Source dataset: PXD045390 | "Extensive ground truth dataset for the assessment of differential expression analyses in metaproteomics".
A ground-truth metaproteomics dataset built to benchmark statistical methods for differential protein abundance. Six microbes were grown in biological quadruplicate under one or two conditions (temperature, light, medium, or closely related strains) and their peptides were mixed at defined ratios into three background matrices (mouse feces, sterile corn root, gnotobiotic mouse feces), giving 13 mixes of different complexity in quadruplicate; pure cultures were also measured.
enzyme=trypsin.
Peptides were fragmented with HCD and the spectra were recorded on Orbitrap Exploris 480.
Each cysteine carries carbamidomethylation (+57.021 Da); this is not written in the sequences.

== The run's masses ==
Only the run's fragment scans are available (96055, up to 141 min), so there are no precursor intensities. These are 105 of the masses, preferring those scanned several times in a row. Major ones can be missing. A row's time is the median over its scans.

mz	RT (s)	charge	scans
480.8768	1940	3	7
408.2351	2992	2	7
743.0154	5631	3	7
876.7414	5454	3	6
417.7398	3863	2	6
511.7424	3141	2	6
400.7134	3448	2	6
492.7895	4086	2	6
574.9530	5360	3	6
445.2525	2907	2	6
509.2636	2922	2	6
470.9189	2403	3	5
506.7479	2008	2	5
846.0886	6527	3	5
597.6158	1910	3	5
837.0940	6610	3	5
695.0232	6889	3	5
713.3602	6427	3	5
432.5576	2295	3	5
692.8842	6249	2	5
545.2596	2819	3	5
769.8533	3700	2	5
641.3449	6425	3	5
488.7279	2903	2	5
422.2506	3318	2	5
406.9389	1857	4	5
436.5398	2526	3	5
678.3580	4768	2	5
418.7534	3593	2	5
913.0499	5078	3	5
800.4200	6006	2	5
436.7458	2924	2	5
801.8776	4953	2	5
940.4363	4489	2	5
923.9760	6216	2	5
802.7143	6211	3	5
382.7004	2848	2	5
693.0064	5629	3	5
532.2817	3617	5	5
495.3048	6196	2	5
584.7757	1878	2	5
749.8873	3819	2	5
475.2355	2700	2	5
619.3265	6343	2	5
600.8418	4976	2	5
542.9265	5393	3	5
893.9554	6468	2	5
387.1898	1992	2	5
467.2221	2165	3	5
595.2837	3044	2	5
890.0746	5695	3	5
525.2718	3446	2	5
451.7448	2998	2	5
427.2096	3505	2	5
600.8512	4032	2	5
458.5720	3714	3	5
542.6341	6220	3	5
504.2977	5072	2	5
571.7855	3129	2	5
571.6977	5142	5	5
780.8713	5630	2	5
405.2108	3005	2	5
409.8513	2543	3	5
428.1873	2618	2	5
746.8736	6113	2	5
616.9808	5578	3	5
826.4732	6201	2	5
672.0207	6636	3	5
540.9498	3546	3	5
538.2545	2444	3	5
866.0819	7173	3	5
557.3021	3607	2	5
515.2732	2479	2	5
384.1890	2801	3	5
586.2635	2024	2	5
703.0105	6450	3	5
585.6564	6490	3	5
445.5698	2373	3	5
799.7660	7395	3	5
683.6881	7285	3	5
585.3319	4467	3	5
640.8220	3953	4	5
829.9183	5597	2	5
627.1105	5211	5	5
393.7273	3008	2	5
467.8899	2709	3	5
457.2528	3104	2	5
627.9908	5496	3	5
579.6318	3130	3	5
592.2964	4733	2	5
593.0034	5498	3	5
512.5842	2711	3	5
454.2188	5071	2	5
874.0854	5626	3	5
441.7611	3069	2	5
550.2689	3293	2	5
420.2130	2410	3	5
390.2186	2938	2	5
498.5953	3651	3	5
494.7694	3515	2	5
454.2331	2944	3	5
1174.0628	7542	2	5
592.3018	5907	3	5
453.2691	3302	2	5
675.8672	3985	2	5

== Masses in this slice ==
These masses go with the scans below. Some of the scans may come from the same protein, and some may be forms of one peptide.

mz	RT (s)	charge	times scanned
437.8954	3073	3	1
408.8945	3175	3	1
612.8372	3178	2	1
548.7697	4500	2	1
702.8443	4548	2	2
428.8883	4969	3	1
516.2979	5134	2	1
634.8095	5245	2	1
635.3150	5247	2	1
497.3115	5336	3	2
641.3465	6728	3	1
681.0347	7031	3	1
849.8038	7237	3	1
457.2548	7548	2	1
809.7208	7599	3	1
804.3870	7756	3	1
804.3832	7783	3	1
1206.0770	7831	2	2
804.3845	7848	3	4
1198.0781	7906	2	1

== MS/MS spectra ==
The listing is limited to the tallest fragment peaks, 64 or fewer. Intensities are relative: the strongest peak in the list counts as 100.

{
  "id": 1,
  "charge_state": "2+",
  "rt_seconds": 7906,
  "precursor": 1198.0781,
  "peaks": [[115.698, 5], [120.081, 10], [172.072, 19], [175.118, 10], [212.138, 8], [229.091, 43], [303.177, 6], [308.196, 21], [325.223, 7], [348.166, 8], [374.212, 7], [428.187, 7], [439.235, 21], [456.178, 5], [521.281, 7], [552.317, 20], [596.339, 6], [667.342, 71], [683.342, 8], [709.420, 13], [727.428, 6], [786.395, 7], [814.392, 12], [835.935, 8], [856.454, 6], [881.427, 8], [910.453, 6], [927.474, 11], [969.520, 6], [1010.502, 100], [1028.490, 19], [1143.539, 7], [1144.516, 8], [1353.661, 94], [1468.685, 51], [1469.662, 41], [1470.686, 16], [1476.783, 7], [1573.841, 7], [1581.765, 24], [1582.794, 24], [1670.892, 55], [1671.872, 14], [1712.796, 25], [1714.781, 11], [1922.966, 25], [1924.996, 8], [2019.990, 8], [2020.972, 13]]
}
Leading candidate: NGGFPPLMIDPIDFTQMFAQR, probability 99%
From: Protein-export protein SecB (secB, Q1MNF1, Rhizobium johnstonii)
Ions assigned:
120.081,imm. F
172.072,b(2)+
175.118,y(1)+
229.091,b(3)+
303.177,y(2)+
308.196,int PPL
374.212,y(3)+
439.235,int PPLM
521.281,y(4)+
552.317,int PPLMI
667.342,int PPLMID
683.342,b(7)+
786.395,a(8)+
814.392,b(8)+
881.427,y(7)+
910.453,b(9)-NH3+
927.474,b(9)+
1010.502,y(17)++
1028.490,y(8)+
1143.539,y(9)+
1353.661,y(11)+
1468.685,y(12)+
1581.765,y(13)+
1712.796,y(14)+
1922.966,y(16)+
2019.990,y(17)+

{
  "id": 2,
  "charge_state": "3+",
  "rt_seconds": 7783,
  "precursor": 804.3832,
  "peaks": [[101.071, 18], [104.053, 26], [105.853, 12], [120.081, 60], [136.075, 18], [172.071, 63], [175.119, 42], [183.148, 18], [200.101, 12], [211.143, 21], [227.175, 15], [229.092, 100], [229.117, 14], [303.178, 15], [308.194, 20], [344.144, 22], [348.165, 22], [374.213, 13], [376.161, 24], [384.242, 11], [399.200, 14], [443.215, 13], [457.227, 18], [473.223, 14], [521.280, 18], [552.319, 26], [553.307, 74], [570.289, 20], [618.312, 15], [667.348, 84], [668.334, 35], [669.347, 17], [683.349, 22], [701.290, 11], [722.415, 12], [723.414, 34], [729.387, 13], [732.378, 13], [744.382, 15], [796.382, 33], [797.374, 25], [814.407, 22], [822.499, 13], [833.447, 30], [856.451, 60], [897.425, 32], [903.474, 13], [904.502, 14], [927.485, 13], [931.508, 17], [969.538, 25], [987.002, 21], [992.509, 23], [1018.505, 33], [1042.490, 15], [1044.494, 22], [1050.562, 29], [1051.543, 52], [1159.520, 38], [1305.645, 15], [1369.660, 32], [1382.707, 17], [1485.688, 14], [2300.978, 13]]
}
Relative to scan 1, this peptide measures about 15.99 Da heavier. Recurring here: that scan's b(3)+, b(7)+, b(8)+, b(9)+, y(1)+, y(2)+, y(3)+ and y(4)+. Shifted by that mass, divided by the ion's charge: that scan's y(7)+ to 897.425, y(8)+ to 1044.494, y(9)+ to 1159.520, y(11)+ to 1369.660, y(17)++ to 1018.505.
Leading candidate: NGGFPPLMIDPIDFTQM[Oxidation]FAQR, probability 90%
From: Protein-export protein SecB (secB, Q1MNF1, Rhizobium johnstonii)
Ions assigned:
101.071,imm. Q
104.053,imm. M
120.081,imm. F
172.071,b(2)+
175.119,y(1)+
183.148,int PL-CO
200.101,int AQ
211.143,int PL
229.092,b(3)+
229.117,int ID
303.178,y(2)+
308.194,int PPL
348.165,a(4)+
374.213,y(3)+
376.161,b(4)+
399.200,int GFPP
473.223,b(5)+
521.280,y(4)+
552.319,int PPLMI
667.348,int PPLMID
683.349,b(7)+
732.378,y(6)-CH4SO+
796.382,y(6)+
797.374,b(8)-NH3+
814.407,b(8)+
897.425,y(7)+
927.485,b(9)+
1018.505,y(17)++
1042.490,b(10)+
1044.494,y(8)+
1159.520,y(9)+
1369.660,y(11)+

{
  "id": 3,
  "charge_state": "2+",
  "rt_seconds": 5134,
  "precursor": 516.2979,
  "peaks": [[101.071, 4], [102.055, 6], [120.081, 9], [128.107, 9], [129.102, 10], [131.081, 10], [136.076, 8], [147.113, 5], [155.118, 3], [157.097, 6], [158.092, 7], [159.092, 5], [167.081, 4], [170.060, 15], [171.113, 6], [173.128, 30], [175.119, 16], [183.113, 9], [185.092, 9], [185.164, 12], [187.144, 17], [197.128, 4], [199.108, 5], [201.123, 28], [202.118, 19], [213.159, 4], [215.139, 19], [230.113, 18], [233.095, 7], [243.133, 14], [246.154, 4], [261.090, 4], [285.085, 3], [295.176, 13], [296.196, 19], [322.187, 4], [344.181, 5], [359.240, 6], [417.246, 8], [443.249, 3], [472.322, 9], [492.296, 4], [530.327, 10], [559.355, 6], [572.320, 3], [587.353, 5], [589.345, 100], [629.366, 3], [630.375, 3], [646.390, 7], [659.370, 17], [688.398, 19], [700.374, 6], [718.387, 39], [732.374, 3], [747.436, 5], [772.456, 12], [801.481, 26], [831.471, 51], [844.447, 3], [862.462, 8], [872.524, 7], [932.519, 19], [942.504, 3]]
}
Leading candidate: VTIEPGLFR, probability 99%
From: tRNA threonylcarbamoyladenosine biosynthesis protein TsaE (RL0029, Q1MNC8, Rhizobium johnstonii)
Ions assigned:
102.055,imm. E
120.081,imm. F
158.092,y(1)-NH3+
171.113,int GL
173.128,a(2)+
175.119,y(1)+
183.113,b(2)-H2O+
187.144,int TI-CO
197.128,int TI-H2O
201.123,b(2)+
215.139,int TI
243.133,int IE
295.176,y(5)++
296.196,b(3)-H2O+
322.187,y(2)+
344.181,int TIE
443.249,b(4)+
492.296,y(4)+
572.320,y(5)-NH3+
589.345,y(5)+
700.374,y(6)-H2O+
718.387,y(6)+
831.471,y(7)+
932.519,y(8)+
Likely co-fragmented peptide: EMIEILER/2 at m/z 516.77, with b(2)+ 261.090, y(3)+ 417.246, y(4)+ 530.327, y(5)+ 659.370, y(6)+ 772.456

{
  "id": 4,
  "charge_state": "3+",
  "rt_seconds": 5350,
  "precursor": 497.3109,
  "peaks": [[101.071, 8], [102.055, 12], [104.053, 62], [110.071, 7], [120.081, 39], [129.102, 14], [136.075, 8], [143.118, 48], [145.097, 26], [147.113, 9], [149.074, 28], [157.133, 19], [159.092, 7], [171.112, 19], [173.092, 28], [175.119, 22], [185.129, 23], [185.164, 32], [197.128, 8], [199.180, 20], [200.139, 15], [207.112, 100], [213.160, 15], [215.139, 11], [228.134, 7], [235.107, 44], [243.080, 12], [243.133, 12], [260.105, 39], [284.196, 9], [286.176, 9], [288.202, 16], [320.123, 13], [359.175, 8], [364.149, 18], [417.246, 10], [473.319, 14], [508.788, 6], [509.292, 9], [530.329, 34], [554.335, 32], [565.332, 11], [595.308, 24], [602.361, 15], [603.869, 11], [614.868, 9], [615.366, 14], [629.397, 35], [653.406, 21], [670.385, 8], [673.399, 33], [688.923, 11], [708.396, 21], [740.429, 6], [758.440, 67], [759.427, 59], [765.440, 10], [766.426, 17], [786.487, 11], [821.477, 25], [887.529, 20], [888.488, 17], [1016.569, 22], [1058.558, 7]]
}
Leading candidate: not identified
Part of the spectrum fits: MQVIETLAEGLKR/3 at m/z 496.61, with y(1)+ 175.119, b(2)+ 260.105, b(3)+ 359.175, y(4)+ 473.319, y(5)+ 602.361, y(6)+ 673.399, y(7)+ 786.487, y(8)+ 887.529, y(9)+ 1016.569

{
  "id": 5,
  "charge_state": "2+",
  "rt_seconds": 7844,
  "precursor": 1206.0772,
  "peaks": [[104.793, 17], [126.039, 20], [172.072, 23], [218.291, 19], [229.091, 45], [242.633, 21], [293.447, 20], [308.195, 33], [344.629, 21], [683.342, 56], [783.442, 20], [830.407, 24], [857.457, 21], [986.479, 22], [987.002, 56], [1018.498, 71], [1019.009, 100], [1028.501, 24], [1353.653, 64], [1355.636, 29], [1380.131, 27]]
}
Same neutral mass as scan 2, in a different charge state. A modification may sit on another residue here, which would move the fragments between the two sites. Recurring here: scan 2's b(2)+, b(3)+, b(7)+ and y(17)++.
Leading candidate: NGGFPPLM[Oxidation]IDPIDFTQMFAQR, probability 90%
From: Protein-export protein SecB (secB, Q1MNF1, Rhizobium johnstonii)
Ions assigned:
172.072,b(2)+
229.091,b(3)+
308.195,int PPL
683.342,b(7)+
1018.498,y(17)++
1028.501,y(8)+
1353.653,y(11)+

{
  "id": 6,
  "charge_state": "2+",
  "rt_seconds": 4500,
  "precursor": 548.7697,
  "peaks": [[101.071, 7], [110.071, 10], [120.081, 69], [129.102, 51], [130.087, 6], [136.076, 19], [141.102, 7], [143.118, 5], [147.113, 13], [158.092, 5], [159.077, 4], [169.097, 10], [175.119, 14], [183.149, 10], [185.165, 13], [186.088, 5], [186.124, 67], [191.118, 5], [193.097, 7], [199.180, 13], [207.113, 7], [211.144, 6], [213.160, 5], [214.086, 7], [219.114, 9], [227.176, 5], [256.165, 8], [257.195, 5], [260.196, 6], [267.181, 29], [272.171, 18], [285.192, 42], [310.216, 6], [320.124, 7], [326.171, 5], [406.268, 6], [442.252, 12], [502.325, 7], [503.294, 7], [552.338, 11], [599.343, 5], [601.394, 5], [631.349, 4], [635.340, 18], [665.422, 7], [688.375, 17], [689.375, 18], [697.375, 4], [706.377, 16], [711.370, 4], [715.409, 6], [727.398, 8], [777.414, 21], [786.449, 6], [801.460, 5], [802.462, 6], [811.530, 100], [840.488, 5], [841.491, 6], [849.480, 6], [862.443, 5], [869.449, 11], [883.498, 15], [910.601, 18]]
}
Leading candidate: DGFAAPEVYK, probability 90%
From: tRNA threonylcarbamoyladenosine biosynthesis protein TsaE (RL0029, Q1MNC8, Rhizobium johnstonii)
Ions assigned:
120.081,imm. F
129.102,y(1)-H2O+
130.087,y(1)-NH3+
136.076,imm. Y
147.113,y(1)+
320.124,b(3)+
326.171,int PEV
635.340,y(5)+
706.377,y(6)+
777.414,y(7)+
Likely co-fragmented peptide: GKVPLVLELK/2 at m/z 548.36, with b(2)+ 186.124, y(2)+ 260.196, b(3)+ 285.192, y(4)+ 502.325, y(5)+ 601.394, y(7)+ 811.530, y(8)+ 910.601

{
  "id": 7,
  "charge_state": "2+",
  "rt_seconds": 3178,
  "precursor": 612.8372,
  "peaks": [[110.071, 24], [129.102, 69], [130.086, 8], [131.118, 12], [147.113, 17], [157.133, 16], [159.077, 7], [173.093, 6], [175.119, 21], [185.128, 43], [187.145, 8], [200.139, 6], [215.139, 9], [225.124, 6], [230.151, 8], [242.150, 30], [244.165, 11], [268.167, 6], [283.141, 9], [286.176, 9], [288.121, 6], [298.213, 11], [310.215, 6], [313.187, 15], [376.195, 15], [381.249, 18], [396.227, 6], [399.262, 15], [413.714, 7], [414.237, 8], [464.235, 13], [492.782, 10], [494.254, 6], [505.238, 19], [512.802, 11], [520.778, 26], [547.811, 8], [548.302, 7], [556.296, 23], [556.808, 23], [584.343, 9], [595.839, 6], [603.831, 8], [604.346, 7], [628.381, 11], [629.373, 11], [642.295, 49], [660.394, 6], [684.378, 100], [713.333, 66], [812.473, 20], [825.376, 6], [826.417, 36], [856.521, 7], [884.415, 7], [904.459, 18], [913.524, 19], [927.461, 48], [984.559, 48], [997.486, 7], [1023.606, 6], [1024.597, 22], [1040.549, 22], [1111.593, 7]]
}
Leading candidate: IALTLAHEGSGR, probability 99%
From: tRNA threonylcarbamoyladenosine biosynthesis protein TsaE (RL0029, Q1MNC8, Rhizobium johnstonii)
Ions assigned:
110.071,imm. H
157.133,a(2)+
175.119,y(1)+
185.128,b(2)+
187.145,int LT-CO
215.139,int LT
268.167,int ALT-H2O
286.176,int ALT
298.213,b(3)+
376.195,y(4)+
381.249,b(4)-H2O+
399.262,b(4)+
413.714,y(8)++
464.235,y(9)++
505.238,y(5)+
520.778,y(10)++
556.296,y(11)++
603.831,precursor-H2O++
642.295,y(6)+
713.333,y(7)+
826.417,y(8)+
927.461,y(9)+
1040.549,y(10)+
1111.593,y(11)+

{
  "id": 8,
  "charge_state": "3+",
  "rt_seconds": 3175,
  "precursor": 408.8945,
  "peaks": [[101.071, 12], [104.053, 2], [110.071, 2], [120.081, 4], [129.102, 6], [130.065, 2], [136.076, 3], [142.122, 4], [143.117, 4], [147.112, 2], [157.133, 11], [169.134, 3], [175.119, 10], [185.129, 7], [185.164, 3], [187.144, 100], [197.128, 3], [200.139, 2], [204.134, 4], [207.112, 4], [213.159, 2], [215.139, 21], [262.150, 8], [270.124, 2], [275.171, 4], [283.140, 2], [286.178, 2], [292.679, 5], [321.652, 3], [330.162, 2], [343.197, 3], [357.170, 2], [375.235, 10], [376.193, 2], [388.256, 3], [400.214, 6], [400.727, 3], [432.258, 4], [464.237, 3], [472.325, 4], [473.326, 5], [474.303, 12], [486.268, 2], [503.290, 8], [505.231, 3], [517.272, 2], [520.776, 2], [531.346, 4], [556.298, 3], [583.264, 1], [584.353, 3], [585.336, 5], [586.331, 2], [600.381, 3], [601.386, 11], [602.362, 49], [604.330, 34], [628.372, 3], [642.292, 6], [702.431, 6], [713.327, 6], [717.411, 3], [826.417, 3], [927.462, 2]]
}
Same neutral mass as scan 7, at another charge and at about the same time. The peaks in common include scan 7's y(5)+, y(6)+, y(7)+, y(8)+, y(9)+, y(9)++, y(10)++ and y(11)++.
Leading candidate: IALTLAHEGSGR, probability 99%
From: tRNA threonylcarbamoyladenosine biosynthesis protein TsaE (RL0029, Q1MNC8, Rhizobium johnstonii)
Ions assigned:
110.071,imm. H
157.133,a(2)+
175.119,y(1)+
185.129,b(2)+
321.652,y(6)++
357.170,y(7)++
376.193,y(4)+
464.237,y(9)++
505.231,y(5)+
520.776,y(10)++
556.298,y(11)++
642.292,y(6)+
702.431,b(7)-H2O+
713.327,y(7)+
826.417,y(8)+
927.462,y(9)+
Likely co-fragmented peptide: TLTDLAGK/2 at m/z 409.73, with y(1)+ 147.112, y(2)+ 204.134, b(2)+ 215.139, y(3)+ 275.171, y(4)+ 388.256, y(6)+ 604.330, y(7)+ 717.411

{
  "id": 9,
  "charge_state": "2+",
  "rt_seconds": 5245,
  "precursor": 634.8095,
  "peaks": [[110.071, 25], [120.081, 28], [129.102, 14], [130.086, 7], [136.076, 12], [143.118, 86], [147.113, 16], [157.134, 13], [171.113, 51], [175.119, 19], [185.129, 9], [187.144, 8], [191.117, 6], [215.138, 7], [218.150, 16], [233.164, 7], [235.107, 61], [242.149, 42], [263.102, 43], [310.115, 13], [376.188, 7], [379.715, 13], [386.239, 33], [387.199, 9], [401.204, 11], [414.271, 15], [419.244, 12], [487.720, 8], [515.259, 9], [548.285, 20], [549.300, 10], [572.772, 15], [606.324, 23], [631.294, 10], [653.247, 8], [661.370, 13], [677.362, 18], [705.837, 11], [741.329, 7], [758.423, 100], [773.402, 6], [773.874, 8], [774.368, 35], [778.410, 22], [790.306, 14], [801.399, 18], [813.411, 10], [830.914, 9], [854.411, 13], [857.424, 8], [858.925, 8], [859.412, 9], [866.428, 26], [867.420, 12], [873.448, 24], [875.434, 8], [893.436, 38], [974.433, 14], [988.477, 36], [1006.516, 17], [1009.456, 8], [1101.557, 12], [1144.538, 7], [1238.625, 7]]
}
Leading candidate: DFLDTAGYPAAK, probability 99%
From: tRNA threonylcarbamoyladenosine biosynthesis protein TsaE (RL0029, Q1MNC8, Rhizobium johnstonii)
Ions assigned:
120.081,imm. F
129.102,y(1)-H2O+
130.086,y(1)-NH3+
136.076,imm. Y
147.113,y(1)+
218.150,y(2)+
235.107,a(2)+
263.102,b(2)+
376.188,b(3)+
386.239,y(4)+
401.204,int LDTA
549.300,y(5)+
606.324,y(6)+
677.362,y(7)+
778.410,y(8)+
875.434,y(9)-H2O+
893.436,y(9)+
1006.516,y(10)+
Likely co-fragmented peptide: AVALHGDHLDDPLEIMR/3 at m/z 634.66, with b(2)+ 171.113, y(1)+ 175.119, b(3)+ 242.149, y(3)+ 419.244, y(4)+ 548.285, y(5)+ 661.370, y(6)+ 758.423, b(8)+ 801.399, y(7)+ 873.448, y(8)+ 988.477, y(9)+ 1101.557, b(11)+ 1144.538, y(10)+ 1238.625

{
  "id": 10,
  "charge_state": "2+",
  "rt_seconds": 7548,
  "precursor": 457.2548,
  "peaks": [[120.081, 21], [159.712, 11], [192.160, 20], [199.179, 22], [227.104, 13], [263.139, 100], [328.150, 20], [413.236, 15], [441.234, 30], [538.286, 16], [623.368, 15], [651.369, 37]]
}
Leading candidate: YVYIVEK, probability 30%; else YVYLVEK, probability 30%
The sequence fits with Ile and with Leu.
From: Polysaccharide pyruvyl transferase family protein (GAN59_21340, A0A1H7XM14, Bacteroides thetaiotaomicron), if the peptide is right
Ions assigned for the leading candidate:
263.139,b(2)+
651.369,y(5)+

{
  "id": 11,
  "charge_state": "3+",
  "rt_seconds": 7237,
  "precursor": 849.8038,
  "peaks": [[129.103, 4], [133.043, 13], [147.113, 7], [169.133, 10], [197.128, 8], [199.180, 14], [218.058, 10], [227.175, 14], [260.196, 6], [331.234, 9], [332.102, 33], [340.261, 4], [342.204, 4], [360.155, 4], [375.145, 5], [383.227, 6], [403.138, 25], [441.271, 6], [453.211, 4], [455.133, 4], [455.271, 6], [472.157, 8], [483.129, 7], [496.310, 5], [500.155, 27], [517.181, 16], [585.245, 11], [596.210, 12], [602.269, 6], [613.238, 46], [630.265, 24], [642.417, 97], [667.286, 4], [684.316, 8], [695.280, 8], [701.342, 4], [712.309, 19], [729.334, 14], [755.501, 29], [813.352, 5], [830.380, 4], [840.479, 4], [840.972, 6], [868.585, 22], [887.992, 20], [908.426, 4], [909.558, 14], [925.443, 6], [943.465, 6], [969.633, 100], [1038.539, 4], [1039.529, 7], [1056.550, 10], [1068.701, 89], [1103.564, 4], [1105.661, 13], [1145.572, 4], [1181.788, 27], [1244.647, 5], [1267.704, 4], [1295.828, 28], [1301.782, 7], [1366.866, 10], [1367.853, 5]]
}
Leading candidate: IILMDWPPLAEGPPVLDGKPYPK isolated at M+1, probability 40%
From: tRNA threonylcarbamoyladenosine biosynthesis protein TsaE (RL0029, Q1MNC8, Rhizobium johnstonii), if the peptide is right
Ions assigned:
129.103,y(1)-H2O+
147.113,y(1)+
199.180,a(2)+
227.175,b(2)+
340.261,b(3)+
887.992,y(17)++
1038.539,y(19)++
1267.704,y(12)+

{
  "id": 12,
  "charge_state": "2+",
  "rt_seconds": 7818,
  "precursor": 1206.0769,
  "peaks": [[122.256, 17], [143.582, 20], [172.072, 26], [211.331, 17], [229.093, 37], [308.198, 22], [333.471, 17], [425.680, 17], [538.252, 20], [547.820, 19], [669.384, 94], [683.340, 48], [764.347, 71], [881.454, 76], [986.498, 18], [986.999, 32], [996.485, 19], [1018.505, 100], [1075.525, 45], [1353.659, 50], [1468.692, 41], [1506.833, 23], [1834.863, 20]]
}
The same precursor as scan 5 and at about the same time. The peaks in common include that scan's b(2)+, b(3)+, y(11)+ and y(17)++.
Leading candidate: NGGFPPLM[Oxidation]IDPIDFTQMFAQR, probability 90%
From: Protein-export protein SecB (secB, Q1MNF1, Rhizobium johnstonii)
Ions assigned:
172.072,b(2)+
229.093,b(3)+
308.198,int PPL
683.340,int PPLM[Oxidation]ID
986.498,y(17)-CH4SO++
986.999,y(17)-CH4SO++ 13C
1018.505,y(17)++
1353.659,y(11)+
1468.692,y(12)+

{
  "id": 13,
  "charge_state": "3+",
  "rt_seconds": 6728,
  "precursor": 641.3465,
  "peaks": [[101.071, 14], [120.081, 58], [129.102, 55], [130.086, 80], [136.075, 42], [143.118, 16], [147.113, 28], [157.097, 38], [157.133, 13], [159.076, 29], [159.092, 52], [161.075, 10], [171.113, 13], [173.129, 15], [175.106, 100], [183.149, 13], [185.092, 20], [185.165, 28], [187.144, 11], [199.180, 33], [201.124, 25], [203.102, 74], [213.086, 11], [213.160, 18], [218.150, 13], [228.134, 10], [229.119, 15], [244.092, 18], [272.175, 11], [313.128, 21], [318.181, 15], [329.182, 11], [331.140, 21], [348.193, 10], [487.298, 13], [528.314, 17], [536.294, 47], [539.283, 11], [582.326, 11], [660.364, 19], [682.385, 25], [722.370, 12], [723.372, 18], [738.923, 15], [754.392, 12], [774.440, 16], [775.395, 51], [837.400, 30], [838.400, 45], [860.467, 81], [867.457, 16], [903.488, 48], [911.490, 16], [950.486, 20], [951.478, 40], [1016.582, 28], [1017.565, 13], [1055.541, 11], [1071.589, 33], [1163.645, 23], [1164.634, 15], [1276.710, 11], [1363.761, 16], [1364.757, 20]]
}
Leading candidate: TTGDAISLFLKDEAATIR, probability 99%
From: tRNA threonylcarbamoyladenosine biosynthesis protein TsaE (RL0029, Q1MNC8, Rhizobium johnstonii)
Ions assigned:
120.081,imm. F
175.106,a(2)+
185.092,b(2)-H2O+
203.102,b(2)+
244.092,int GDA
348.193,int SLF
582.326,y(10)++
660.364,y(6)+
682.385,y(12)++
723.372,b(14)-NH3++
738.923,y(13)++
774.440,y(14)++
775.395,y(7)+
860.467,y(16)++
903.488,y(8)+
1016.582,y(9)+
1163.645,y(10)+
1276.710,y(11)+
1363.761,y(12)+
1364.757,y(12)+ 13C

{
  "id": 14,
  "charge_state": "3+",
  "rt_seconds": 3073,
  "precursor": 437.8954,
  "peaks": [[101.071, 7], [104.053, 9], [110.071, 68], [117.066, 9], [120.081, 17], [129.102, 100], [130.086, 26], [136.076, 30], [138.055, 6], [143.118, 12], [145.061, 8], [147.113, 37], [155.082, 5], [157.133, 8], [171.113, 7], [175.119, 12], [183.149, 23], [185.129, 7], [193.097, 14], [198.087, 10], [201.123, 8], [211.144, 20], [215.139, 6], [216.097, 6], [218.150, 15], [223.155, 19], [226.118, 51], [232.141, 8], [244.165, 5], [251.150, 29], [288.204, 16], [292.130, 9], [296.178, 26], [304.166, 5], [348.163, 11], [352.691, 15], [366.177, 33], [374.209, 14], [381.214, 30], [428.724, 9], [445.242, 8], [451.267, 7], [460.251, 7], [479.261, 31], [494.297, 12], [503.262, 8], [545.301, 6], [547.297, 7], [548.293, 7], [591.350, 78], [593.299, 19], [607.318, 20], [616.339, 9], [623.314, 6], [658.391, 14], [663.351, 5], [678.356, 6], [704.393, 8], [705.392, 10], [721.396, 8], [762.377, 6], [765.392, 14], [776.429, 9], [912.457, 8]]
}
Leading candidate: GSAAIFSAPEHPK, probability 99%
From: TetR family transcriptional regulator (RL1607, Q1MIV8, Rhizobium johnstonii)
Ions assigned:
110.071,imm. H
117.066,a(2)+
120.081,imm. F
129.102,y(1)-H2O+
130.086,y(1)-NH3+
145.061,b(2)+
147.113,y(1)+
198.087,b(3)-H2O+
216.097,b(3)+
244.165,y(2)+
304.166,y(5)++
607.318,y(5)+
678.356,y(6)+
765.392,y(7)+
912.457,y(8)+
Likely co-fragmented peptide: HLDLNKPIYAK/3 at m/z 437.92, with y(2)+ 218.150, b(2)+ 251.150, b(3)+ 366.177, y(3)+ 381.214, b(4)+ 479.261, y(4)+ 494.297, y(5)+ 591.350, b(6)+ 721.396

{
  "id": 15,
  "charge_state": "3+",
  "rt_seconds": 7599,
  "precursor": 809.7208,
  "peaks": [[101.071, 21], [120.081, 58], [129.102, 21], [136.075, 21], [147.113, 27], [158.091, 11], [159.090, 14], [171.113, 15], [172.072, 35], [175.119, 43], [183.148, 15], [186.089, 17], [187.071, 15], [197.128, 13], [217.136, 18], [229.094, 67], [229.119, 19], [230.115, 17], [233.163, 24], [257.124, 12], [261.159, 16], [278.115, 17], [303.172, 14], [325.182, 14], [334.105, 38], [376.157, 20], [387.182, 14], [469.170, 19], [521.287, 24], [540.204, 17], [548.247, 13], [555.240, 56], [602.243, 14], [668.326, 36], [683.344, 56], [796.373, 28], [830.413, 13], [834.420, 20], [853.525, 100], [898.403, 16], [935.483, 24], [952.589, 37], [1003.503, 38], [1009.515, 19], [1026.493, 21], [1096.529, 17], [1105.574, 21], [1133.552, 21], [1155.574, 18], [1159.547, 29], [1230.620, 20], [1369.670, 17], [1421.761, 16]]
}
Compared with scan 5, this peptide measures about 16.00 Da heavier. Recurring here: scan 5's b(2)+, b(3)+ and b(7)+. Shifted by that mass, divided by the ion's charge: that scan's y(11)+ to 1369.670, y(17)++ to 1026.493.
Leading candidate: NGGFPPLM[Oxidation]IDPIDFTQM[Oxidation]FAQR, probability 99%
From: Protein-export protein SecB (secB, Q1MNF1, Rhizobium johnstonii)
Ions assigned:
101.071,imm. Q
120.081,imm. F
158.091,y(1)-NH3+
172.072,b(2)+
175.119,y(1)+
229.094,b(3)+
303.172,y(2)+
376.157,b(4)+
521.287,y(4)+
668.326,y(5)+
683.344,b(7)+
796.373,y(6)+
1026.493,y(17)++
1369.670,y(11)+

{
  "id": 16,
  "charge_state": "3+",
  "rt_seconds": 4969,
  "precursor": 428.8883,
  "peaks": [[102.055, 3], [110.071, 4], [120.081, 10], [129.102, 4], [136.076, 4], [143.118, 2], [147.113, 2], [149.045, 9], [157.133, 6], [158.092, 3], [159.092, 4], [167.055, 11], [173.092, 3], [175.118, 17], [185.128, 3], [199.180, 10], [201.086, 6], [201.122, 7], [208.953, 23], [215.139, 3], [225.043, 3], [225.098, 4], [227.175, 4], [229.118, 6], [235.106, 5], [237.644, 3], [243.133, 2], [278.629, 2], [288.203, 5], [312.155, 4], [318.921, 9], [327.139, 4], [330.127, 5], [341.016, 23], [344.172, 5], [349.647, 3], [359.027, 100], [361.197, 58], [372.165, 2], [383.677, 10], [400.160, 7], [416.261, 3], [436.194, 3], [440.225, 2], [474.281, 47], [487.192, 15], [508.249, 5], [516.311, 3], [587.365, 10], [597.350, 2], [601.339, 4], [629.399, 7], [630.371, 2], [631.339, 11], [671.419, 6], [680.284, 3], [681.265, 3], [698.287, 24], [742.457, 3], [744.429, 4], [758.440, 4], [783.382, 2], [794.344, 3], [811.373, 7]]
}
Leading candidate: DFHSPNIIWR, probability 99%
From: tRNA threonylcarbamoyladenosine biosynthesis protein TsaE (RL0029, Q1MNC8, Rhizobium johnstonii)
Ions assigned:
110.071,imm. H
120.081,imm. F
158.092,y(1)-NH3+
159.092,imm. W
175.118,y(1)+
199.180,int II-CO
225.098,int HS
227.175,int II
235.106,a(2)+
237.644,y(3)++
344.172,y(2)-NH3+
349.647,b(6)++
361.197,y(2)+
372.165,a(3)+
400.160,b(3)+
436.194,int HSPN
474.281,y(3)+
487.192,b(4)+
587.365,y(4)+
681.265,b(6)-NH3+
698.287,b(6)+
794.344,b(7)-NH3+
811.373,b(7)+

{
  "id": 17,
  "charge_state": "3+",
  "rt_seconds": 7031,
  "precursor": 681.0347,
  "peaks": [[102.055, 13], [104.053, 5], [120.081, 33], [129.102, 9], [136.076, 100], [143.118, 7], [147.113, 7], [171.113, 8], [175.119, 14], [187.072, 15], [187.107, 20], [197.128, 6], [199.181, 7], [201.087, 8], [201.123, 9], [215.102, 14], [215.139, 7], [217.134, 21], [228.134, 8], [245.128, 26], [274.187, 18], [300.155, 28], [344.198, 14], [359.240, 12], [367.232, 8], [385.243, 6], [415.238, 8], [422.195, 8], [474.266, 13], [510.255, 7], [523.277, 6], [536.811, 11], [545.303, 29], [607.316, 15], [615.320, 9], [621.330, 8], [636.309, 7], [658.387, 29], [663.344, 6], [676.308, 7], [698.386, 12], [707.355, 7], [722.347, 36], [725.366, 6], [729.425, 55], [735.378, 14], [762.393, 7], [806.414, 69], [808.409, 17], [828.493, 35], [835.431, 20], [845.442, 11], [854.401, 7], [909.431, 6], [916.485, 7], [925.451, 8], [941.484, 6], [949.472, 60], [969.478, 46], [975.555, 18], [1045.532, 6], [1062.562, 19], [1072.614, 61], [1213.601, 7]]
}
Leading candidate: VAHLAENAYPFVAIADALR, probability 85%; else VAHLAQDAYPFVAIADALR, probability 15%
More than one peptide fits the precursor and some of the fragments.
From: tRNA threonylcarbamoyladenosine biosynthesis protein TsaE (RL0029, Q1MNC8, Rhizobium johnstonii)
Ions assigned for the leading candidate:
102.055,imm. E
120.081,imm. F
136.076,imm. Y
143.118,a(2)+
171.113,b(2)+
175.119,y(1)+
187.072,int AD
201.087,int AE
217.134,int PF-CO
245.128,int PF
300.155,int IAD
344.198,int PFV
359.240,y(3)+
474.266,y(4)+
536.811,y(10)++
545.303,y(5)+
621.330,b(6)+
658.387,y(6)+
729.425,y(7)+
735.378,b(7)+
806.414,b(8)+
828.493,y(8)+
941.484,a(9)+
969.478,b(9)+
975.555,y(9)+
1072.614,y(10)+
1213.601,b(11)+

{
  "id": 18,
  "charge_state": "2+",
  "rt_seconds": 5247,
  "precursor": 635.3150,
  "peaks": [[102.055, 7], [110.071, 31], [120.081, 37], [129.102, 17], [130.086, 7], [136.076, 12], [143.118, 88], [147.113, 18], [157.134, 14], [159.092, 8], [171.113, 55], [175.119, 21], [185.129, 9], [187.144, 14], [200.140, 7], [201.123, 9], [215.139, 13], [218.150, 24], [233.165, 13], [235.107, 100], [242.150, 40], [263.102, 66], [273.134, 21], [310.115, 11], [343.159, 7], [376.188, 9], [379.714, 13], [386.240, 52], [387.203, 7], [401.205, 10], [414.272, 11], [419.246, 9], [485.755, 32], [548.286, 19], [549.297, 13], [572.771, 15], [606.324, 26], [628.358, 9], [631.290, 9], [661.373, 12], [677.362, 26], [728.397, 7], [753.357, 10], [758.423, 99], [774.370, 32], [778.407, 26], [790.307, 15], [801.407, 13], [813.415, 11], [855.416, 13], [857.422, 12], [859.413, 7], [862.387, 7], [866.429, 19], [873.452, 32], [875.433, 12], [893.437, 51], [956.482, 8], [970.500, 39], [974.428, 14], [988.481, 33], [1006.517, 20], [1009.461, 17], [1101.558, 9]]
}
Leading candidate: DFLDTAGYPAAK isolated at M+1, probability 99%
From: tRNA threonylcarbamoyladenosine biosynthesis protein TsaE (RL0029, Q1MNC8, Rhizobium johnstonii)
Ions assigned:
120.081,imm. F
129.102,y(1)-H2O+
130.086,y(1)-NH3+
136.076,imm. Y
147.113,y(1)+
200.140,y(2)-H2O+
201.123,y(2)-NH3+
218.150,y(2)+
235.107,a(2)+
263.102,b(2)+
376.188,b(3)+
386.240,y(4)+
401.205,int LDTA
606.324,y(6)+
677.362,y(7)+
778.407,y(8)+
875.433,y(9)-H2O+
893.437,y(9)+
1006.517,y(10)+

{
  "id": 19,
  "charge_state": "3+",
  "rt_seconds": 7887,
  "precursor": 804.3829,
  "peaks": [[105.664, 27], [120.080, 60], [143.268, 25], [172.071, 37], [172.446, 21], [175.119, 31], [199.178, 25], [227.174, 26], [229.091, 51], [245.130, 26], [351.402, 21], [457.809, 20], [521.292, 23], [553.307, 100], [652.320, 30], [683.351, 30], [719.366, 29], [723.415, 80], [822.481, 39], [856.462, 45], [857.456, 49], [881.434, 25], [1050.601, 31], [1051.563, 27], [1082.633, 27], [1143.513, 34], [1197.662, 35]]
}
The same precursor as scan 2, but 2 min later. A modification may sit on another residue here, which would move the fragments between the two sites. Shared peaks include that scan's b(2)+, b(3)+, b(7)+, y(1)+ and y(4)+.
Leading candidate: NGGFPPLM[Oxidation]IDPIDFTQMFAQR, probability 90%
From: Protein-export protein SecB (secB, Q1MNF1, Rhizobium johnstonii)
Ions assigned:
120.080,imm. F
172.071,b(2)+
175.119,y(1)+
229.091,b(3)+
521.292,y(4)+
652.320,y(5)+
683.351,b(7)+
881.434,y(7)+
1143.513,y(9)+

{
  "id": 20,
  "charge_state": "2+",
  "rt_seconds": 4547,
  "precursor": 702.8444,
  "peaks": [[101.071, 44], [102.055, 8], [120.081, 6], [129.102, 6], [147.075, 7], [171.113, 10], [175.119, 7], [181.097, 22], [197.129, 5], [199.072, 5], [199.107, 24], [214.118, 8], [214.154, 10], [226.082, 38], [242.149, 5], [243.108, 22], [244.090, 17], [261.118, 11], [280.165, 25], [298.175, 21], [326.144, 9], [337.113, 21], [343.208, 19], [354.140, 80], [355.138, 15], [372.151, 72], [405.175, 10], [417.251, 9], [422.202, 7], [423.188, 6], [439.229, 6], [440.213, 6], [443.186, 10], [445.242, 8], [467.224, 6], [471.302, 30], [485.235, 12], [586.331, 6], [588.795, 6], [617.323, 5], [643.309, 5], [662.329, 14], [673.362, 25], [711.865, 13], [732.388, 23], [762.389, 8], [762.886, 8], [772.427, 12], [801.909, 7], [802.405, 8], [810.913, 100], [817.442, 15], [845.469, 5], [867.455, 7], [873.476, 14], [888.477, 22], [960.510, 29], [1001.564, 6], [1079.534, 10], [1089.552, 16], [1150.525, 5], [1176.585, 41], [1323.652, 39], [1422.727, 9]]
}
Leading candidate: AGDCLALSGDLGAGK, probability 90%
From: tRNA threonylcarbamoyladenosine biosynthesis protein TsaE (RL0029, Q1MNC8, Rhizobium johnstonii)
Ions assigned:
101.071,a(2)+
129.102,y(1)-H2O+
226.082,b(3)-H2O+
244.090,b(3)+
617.323,y(7)+
817.442,y(9)+
888.477,y(10)+
1001.564,y(11)+
Likely co-fragmented peptide: ENQIPTVFSESTVSDKPAR/3 at m/z 702.35, with y(1)+ 175.119, y(3)+ 343.208, b(3)+ 372.151, y(4)+ 471.302, b(4)+ 485.235, y(5)+ 586.331, y(6)+ 673.362, y(7)+ 772.427, y(8)+ 873.476, y(9)+ 960.510, y(10)+ 1089.552, y(11)+ 1176.585, y(12)+ 1323.652, y(13)+ 1422.727

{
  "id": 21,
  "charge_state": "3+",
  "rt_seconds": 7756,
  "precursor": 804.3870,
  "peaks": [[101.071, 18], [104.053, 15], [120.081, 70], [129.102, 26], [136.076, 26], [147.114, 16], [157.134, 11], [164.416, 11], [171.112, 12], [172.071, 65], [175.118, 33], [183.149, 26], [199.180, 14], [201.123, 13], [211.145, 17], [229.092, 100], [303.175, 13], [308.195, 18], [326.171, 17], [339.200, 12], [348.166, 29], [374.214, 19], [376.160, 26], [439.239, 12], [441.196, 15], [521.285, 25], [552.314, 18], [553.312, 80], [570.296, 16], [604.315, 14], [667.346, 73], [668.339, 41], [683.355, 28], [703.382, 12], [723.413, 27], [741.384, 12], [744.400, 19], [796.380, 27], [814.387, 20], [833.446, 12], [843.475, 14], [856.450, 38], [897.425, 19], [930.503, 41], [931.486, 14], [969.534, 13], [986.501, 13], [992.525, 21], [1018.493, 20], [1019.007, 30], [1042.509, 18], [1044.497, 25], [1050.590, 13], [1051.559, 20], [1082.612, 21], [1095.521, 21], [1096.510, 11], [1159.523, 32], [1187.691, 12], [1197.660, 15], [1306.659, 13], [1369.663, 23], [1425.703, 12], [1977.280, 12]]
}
The same neutral mass as scan 12, in a different charge state. A modification may sit on another residue here, which would move the fragments between the two sites. Recurring here: that scan's b(2)+, b(3)+ and y(17)++.
Leading candidate: NGGFPPLMIDPIDFTQM[Oxidation]FAQR, probability 99%
From: Protein-export protein SecB (secB, Q1MNF1, Rhizobium johnstonii)
Ions assigned:
101.071,imm. Q
104.053,imm. M
120.081,imm. F
172.071,b(2)+
175.118,y(1)+
229.092,b(3)+
303.175,y(2)+
308.195,int PPL
326.171,int IDP
348.166,a(4)+
374.214,y(3)+
376.160,b(4)+
439.239,int PPLM
441.196,int DPID
521.285,y(4)+
570.296,int PLMID
604.315,y(5)-CH4SO+
667.346,int PPLMID
683.355,b(7)+
796.380,y(6)+
814.387,b(8)+
897.425,y(7)+
986.501,y(17)-CH4SO++
1018.493,y(17)++
1042.509,b(10)+
1044.497,y(8)+
1095.521,y(9)-CH4SO+
1159.523,y(9)+
1369.663,y(11)+

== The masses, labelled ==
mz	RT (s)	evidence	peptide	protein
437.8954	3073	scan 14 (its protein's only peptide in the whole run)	GSAAIFSAPEHPK	TetR family transcriptional regulator (Q1MIV8) (rests on one peptide)
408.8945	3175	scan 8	IALTLAHEGSGR	tRNA threonylcarbamoyladenosine biosynthesis protein TsaE (Q1MNC8)
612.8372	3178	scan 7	IALTLAHEGSGR	tRNA threonylcarbamoyladenosine biosynthesis protein TsaE (Q1MNC8)
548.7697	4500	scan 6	DGFAAPEVYK	tRNA threonylcarbamoyladenosine biosynthesis protein TsaE (Q1MNC8)
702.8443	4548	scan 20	AGDCLALSGDLGAGK	tRNA threonylcarbamoyladenosine biosynthesis protein TsaE (Q1MNC8)
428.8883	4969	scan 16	DFHSPNIIWR	tRNA threonylcarbamoyladenosine biosynthesis protein TsaE (Q1MNC8)
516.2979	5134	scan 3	VTIEPGLFR	tRNA threonylcarbamoyladenosine biosynthesis protein TsaE (Q1MNC8)
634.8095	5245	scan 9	DFLDTAGYPAAK	tRNA threonylcarbamoyladenosine biosynthesis protein TsaE (Q1MNC8)
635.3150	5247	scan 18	DFLDTAGYPAAK isolated at M+1	tRNA threonylcarbamoyladenosine biosynthesis protein TsaE (Q1MNC8)
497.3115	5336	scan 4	unknown	-
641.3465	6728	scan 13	TTGDAISLFLKDEAATIR	tRNA threonylcarbamoyladenosine biosynthesis protein TsaE (Q1MNC8)
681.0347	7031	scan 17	VAHLAENAYPFVAIADALR	tRNA threonylcarbamoyladenosine biosynthesis protein TsaE (Q1MNC8)
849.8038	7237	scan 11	IILMDWPPLAEGPPVLDGKPYPK isolated at M+1 (only a guess)	tRNA threonylcarbamoyladenosine biosynthesis protein TsaE (Q1MNC8), if the peptide is right
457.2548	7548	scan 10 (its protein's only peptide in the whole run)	YVYIVEK (only a guess)	Polysaccharide pyruvyl transferase family protein (A0A1H7XM14), if the peptide is right (rests on one peptide)
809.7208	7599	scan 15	NGGFPPLM[Oxidation]IDPIDFTQM[Oxidation]FAQR	secB
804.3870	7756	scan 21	NGGFPPLMIDPIDFTQM[Oxidation]FAQR	secB
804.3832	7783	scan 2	NGGFPPLMIDPIDFTQM[Oxidation]FAQR	secB
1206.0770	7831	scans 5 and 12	NGGFPPLM[Oxidation]IDPIDFTQMFAQR	secB
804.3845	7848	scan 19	NGGFPPLM[Oxidation]IDPIDFTQMFAQR	secB
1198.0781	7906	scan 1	NGGFPPLMIDPIDFTQMFAQR	secB

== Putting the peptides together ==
- Scans 3, 6, 7, 8, 9, 13, 16, 17, 18 and 20: 8 peptides of tRNA threonylcarbamoyladenosine biosynthesis protein TsaE (RL0029, Q1MNC8, Rhizobium johnstonii). These scans cover residues 2-19, 30-44, 125-136, 158-169, 217-235, 237-246, 364-373 and 408-416 of its 505 residues. Scan 11 may belong here too.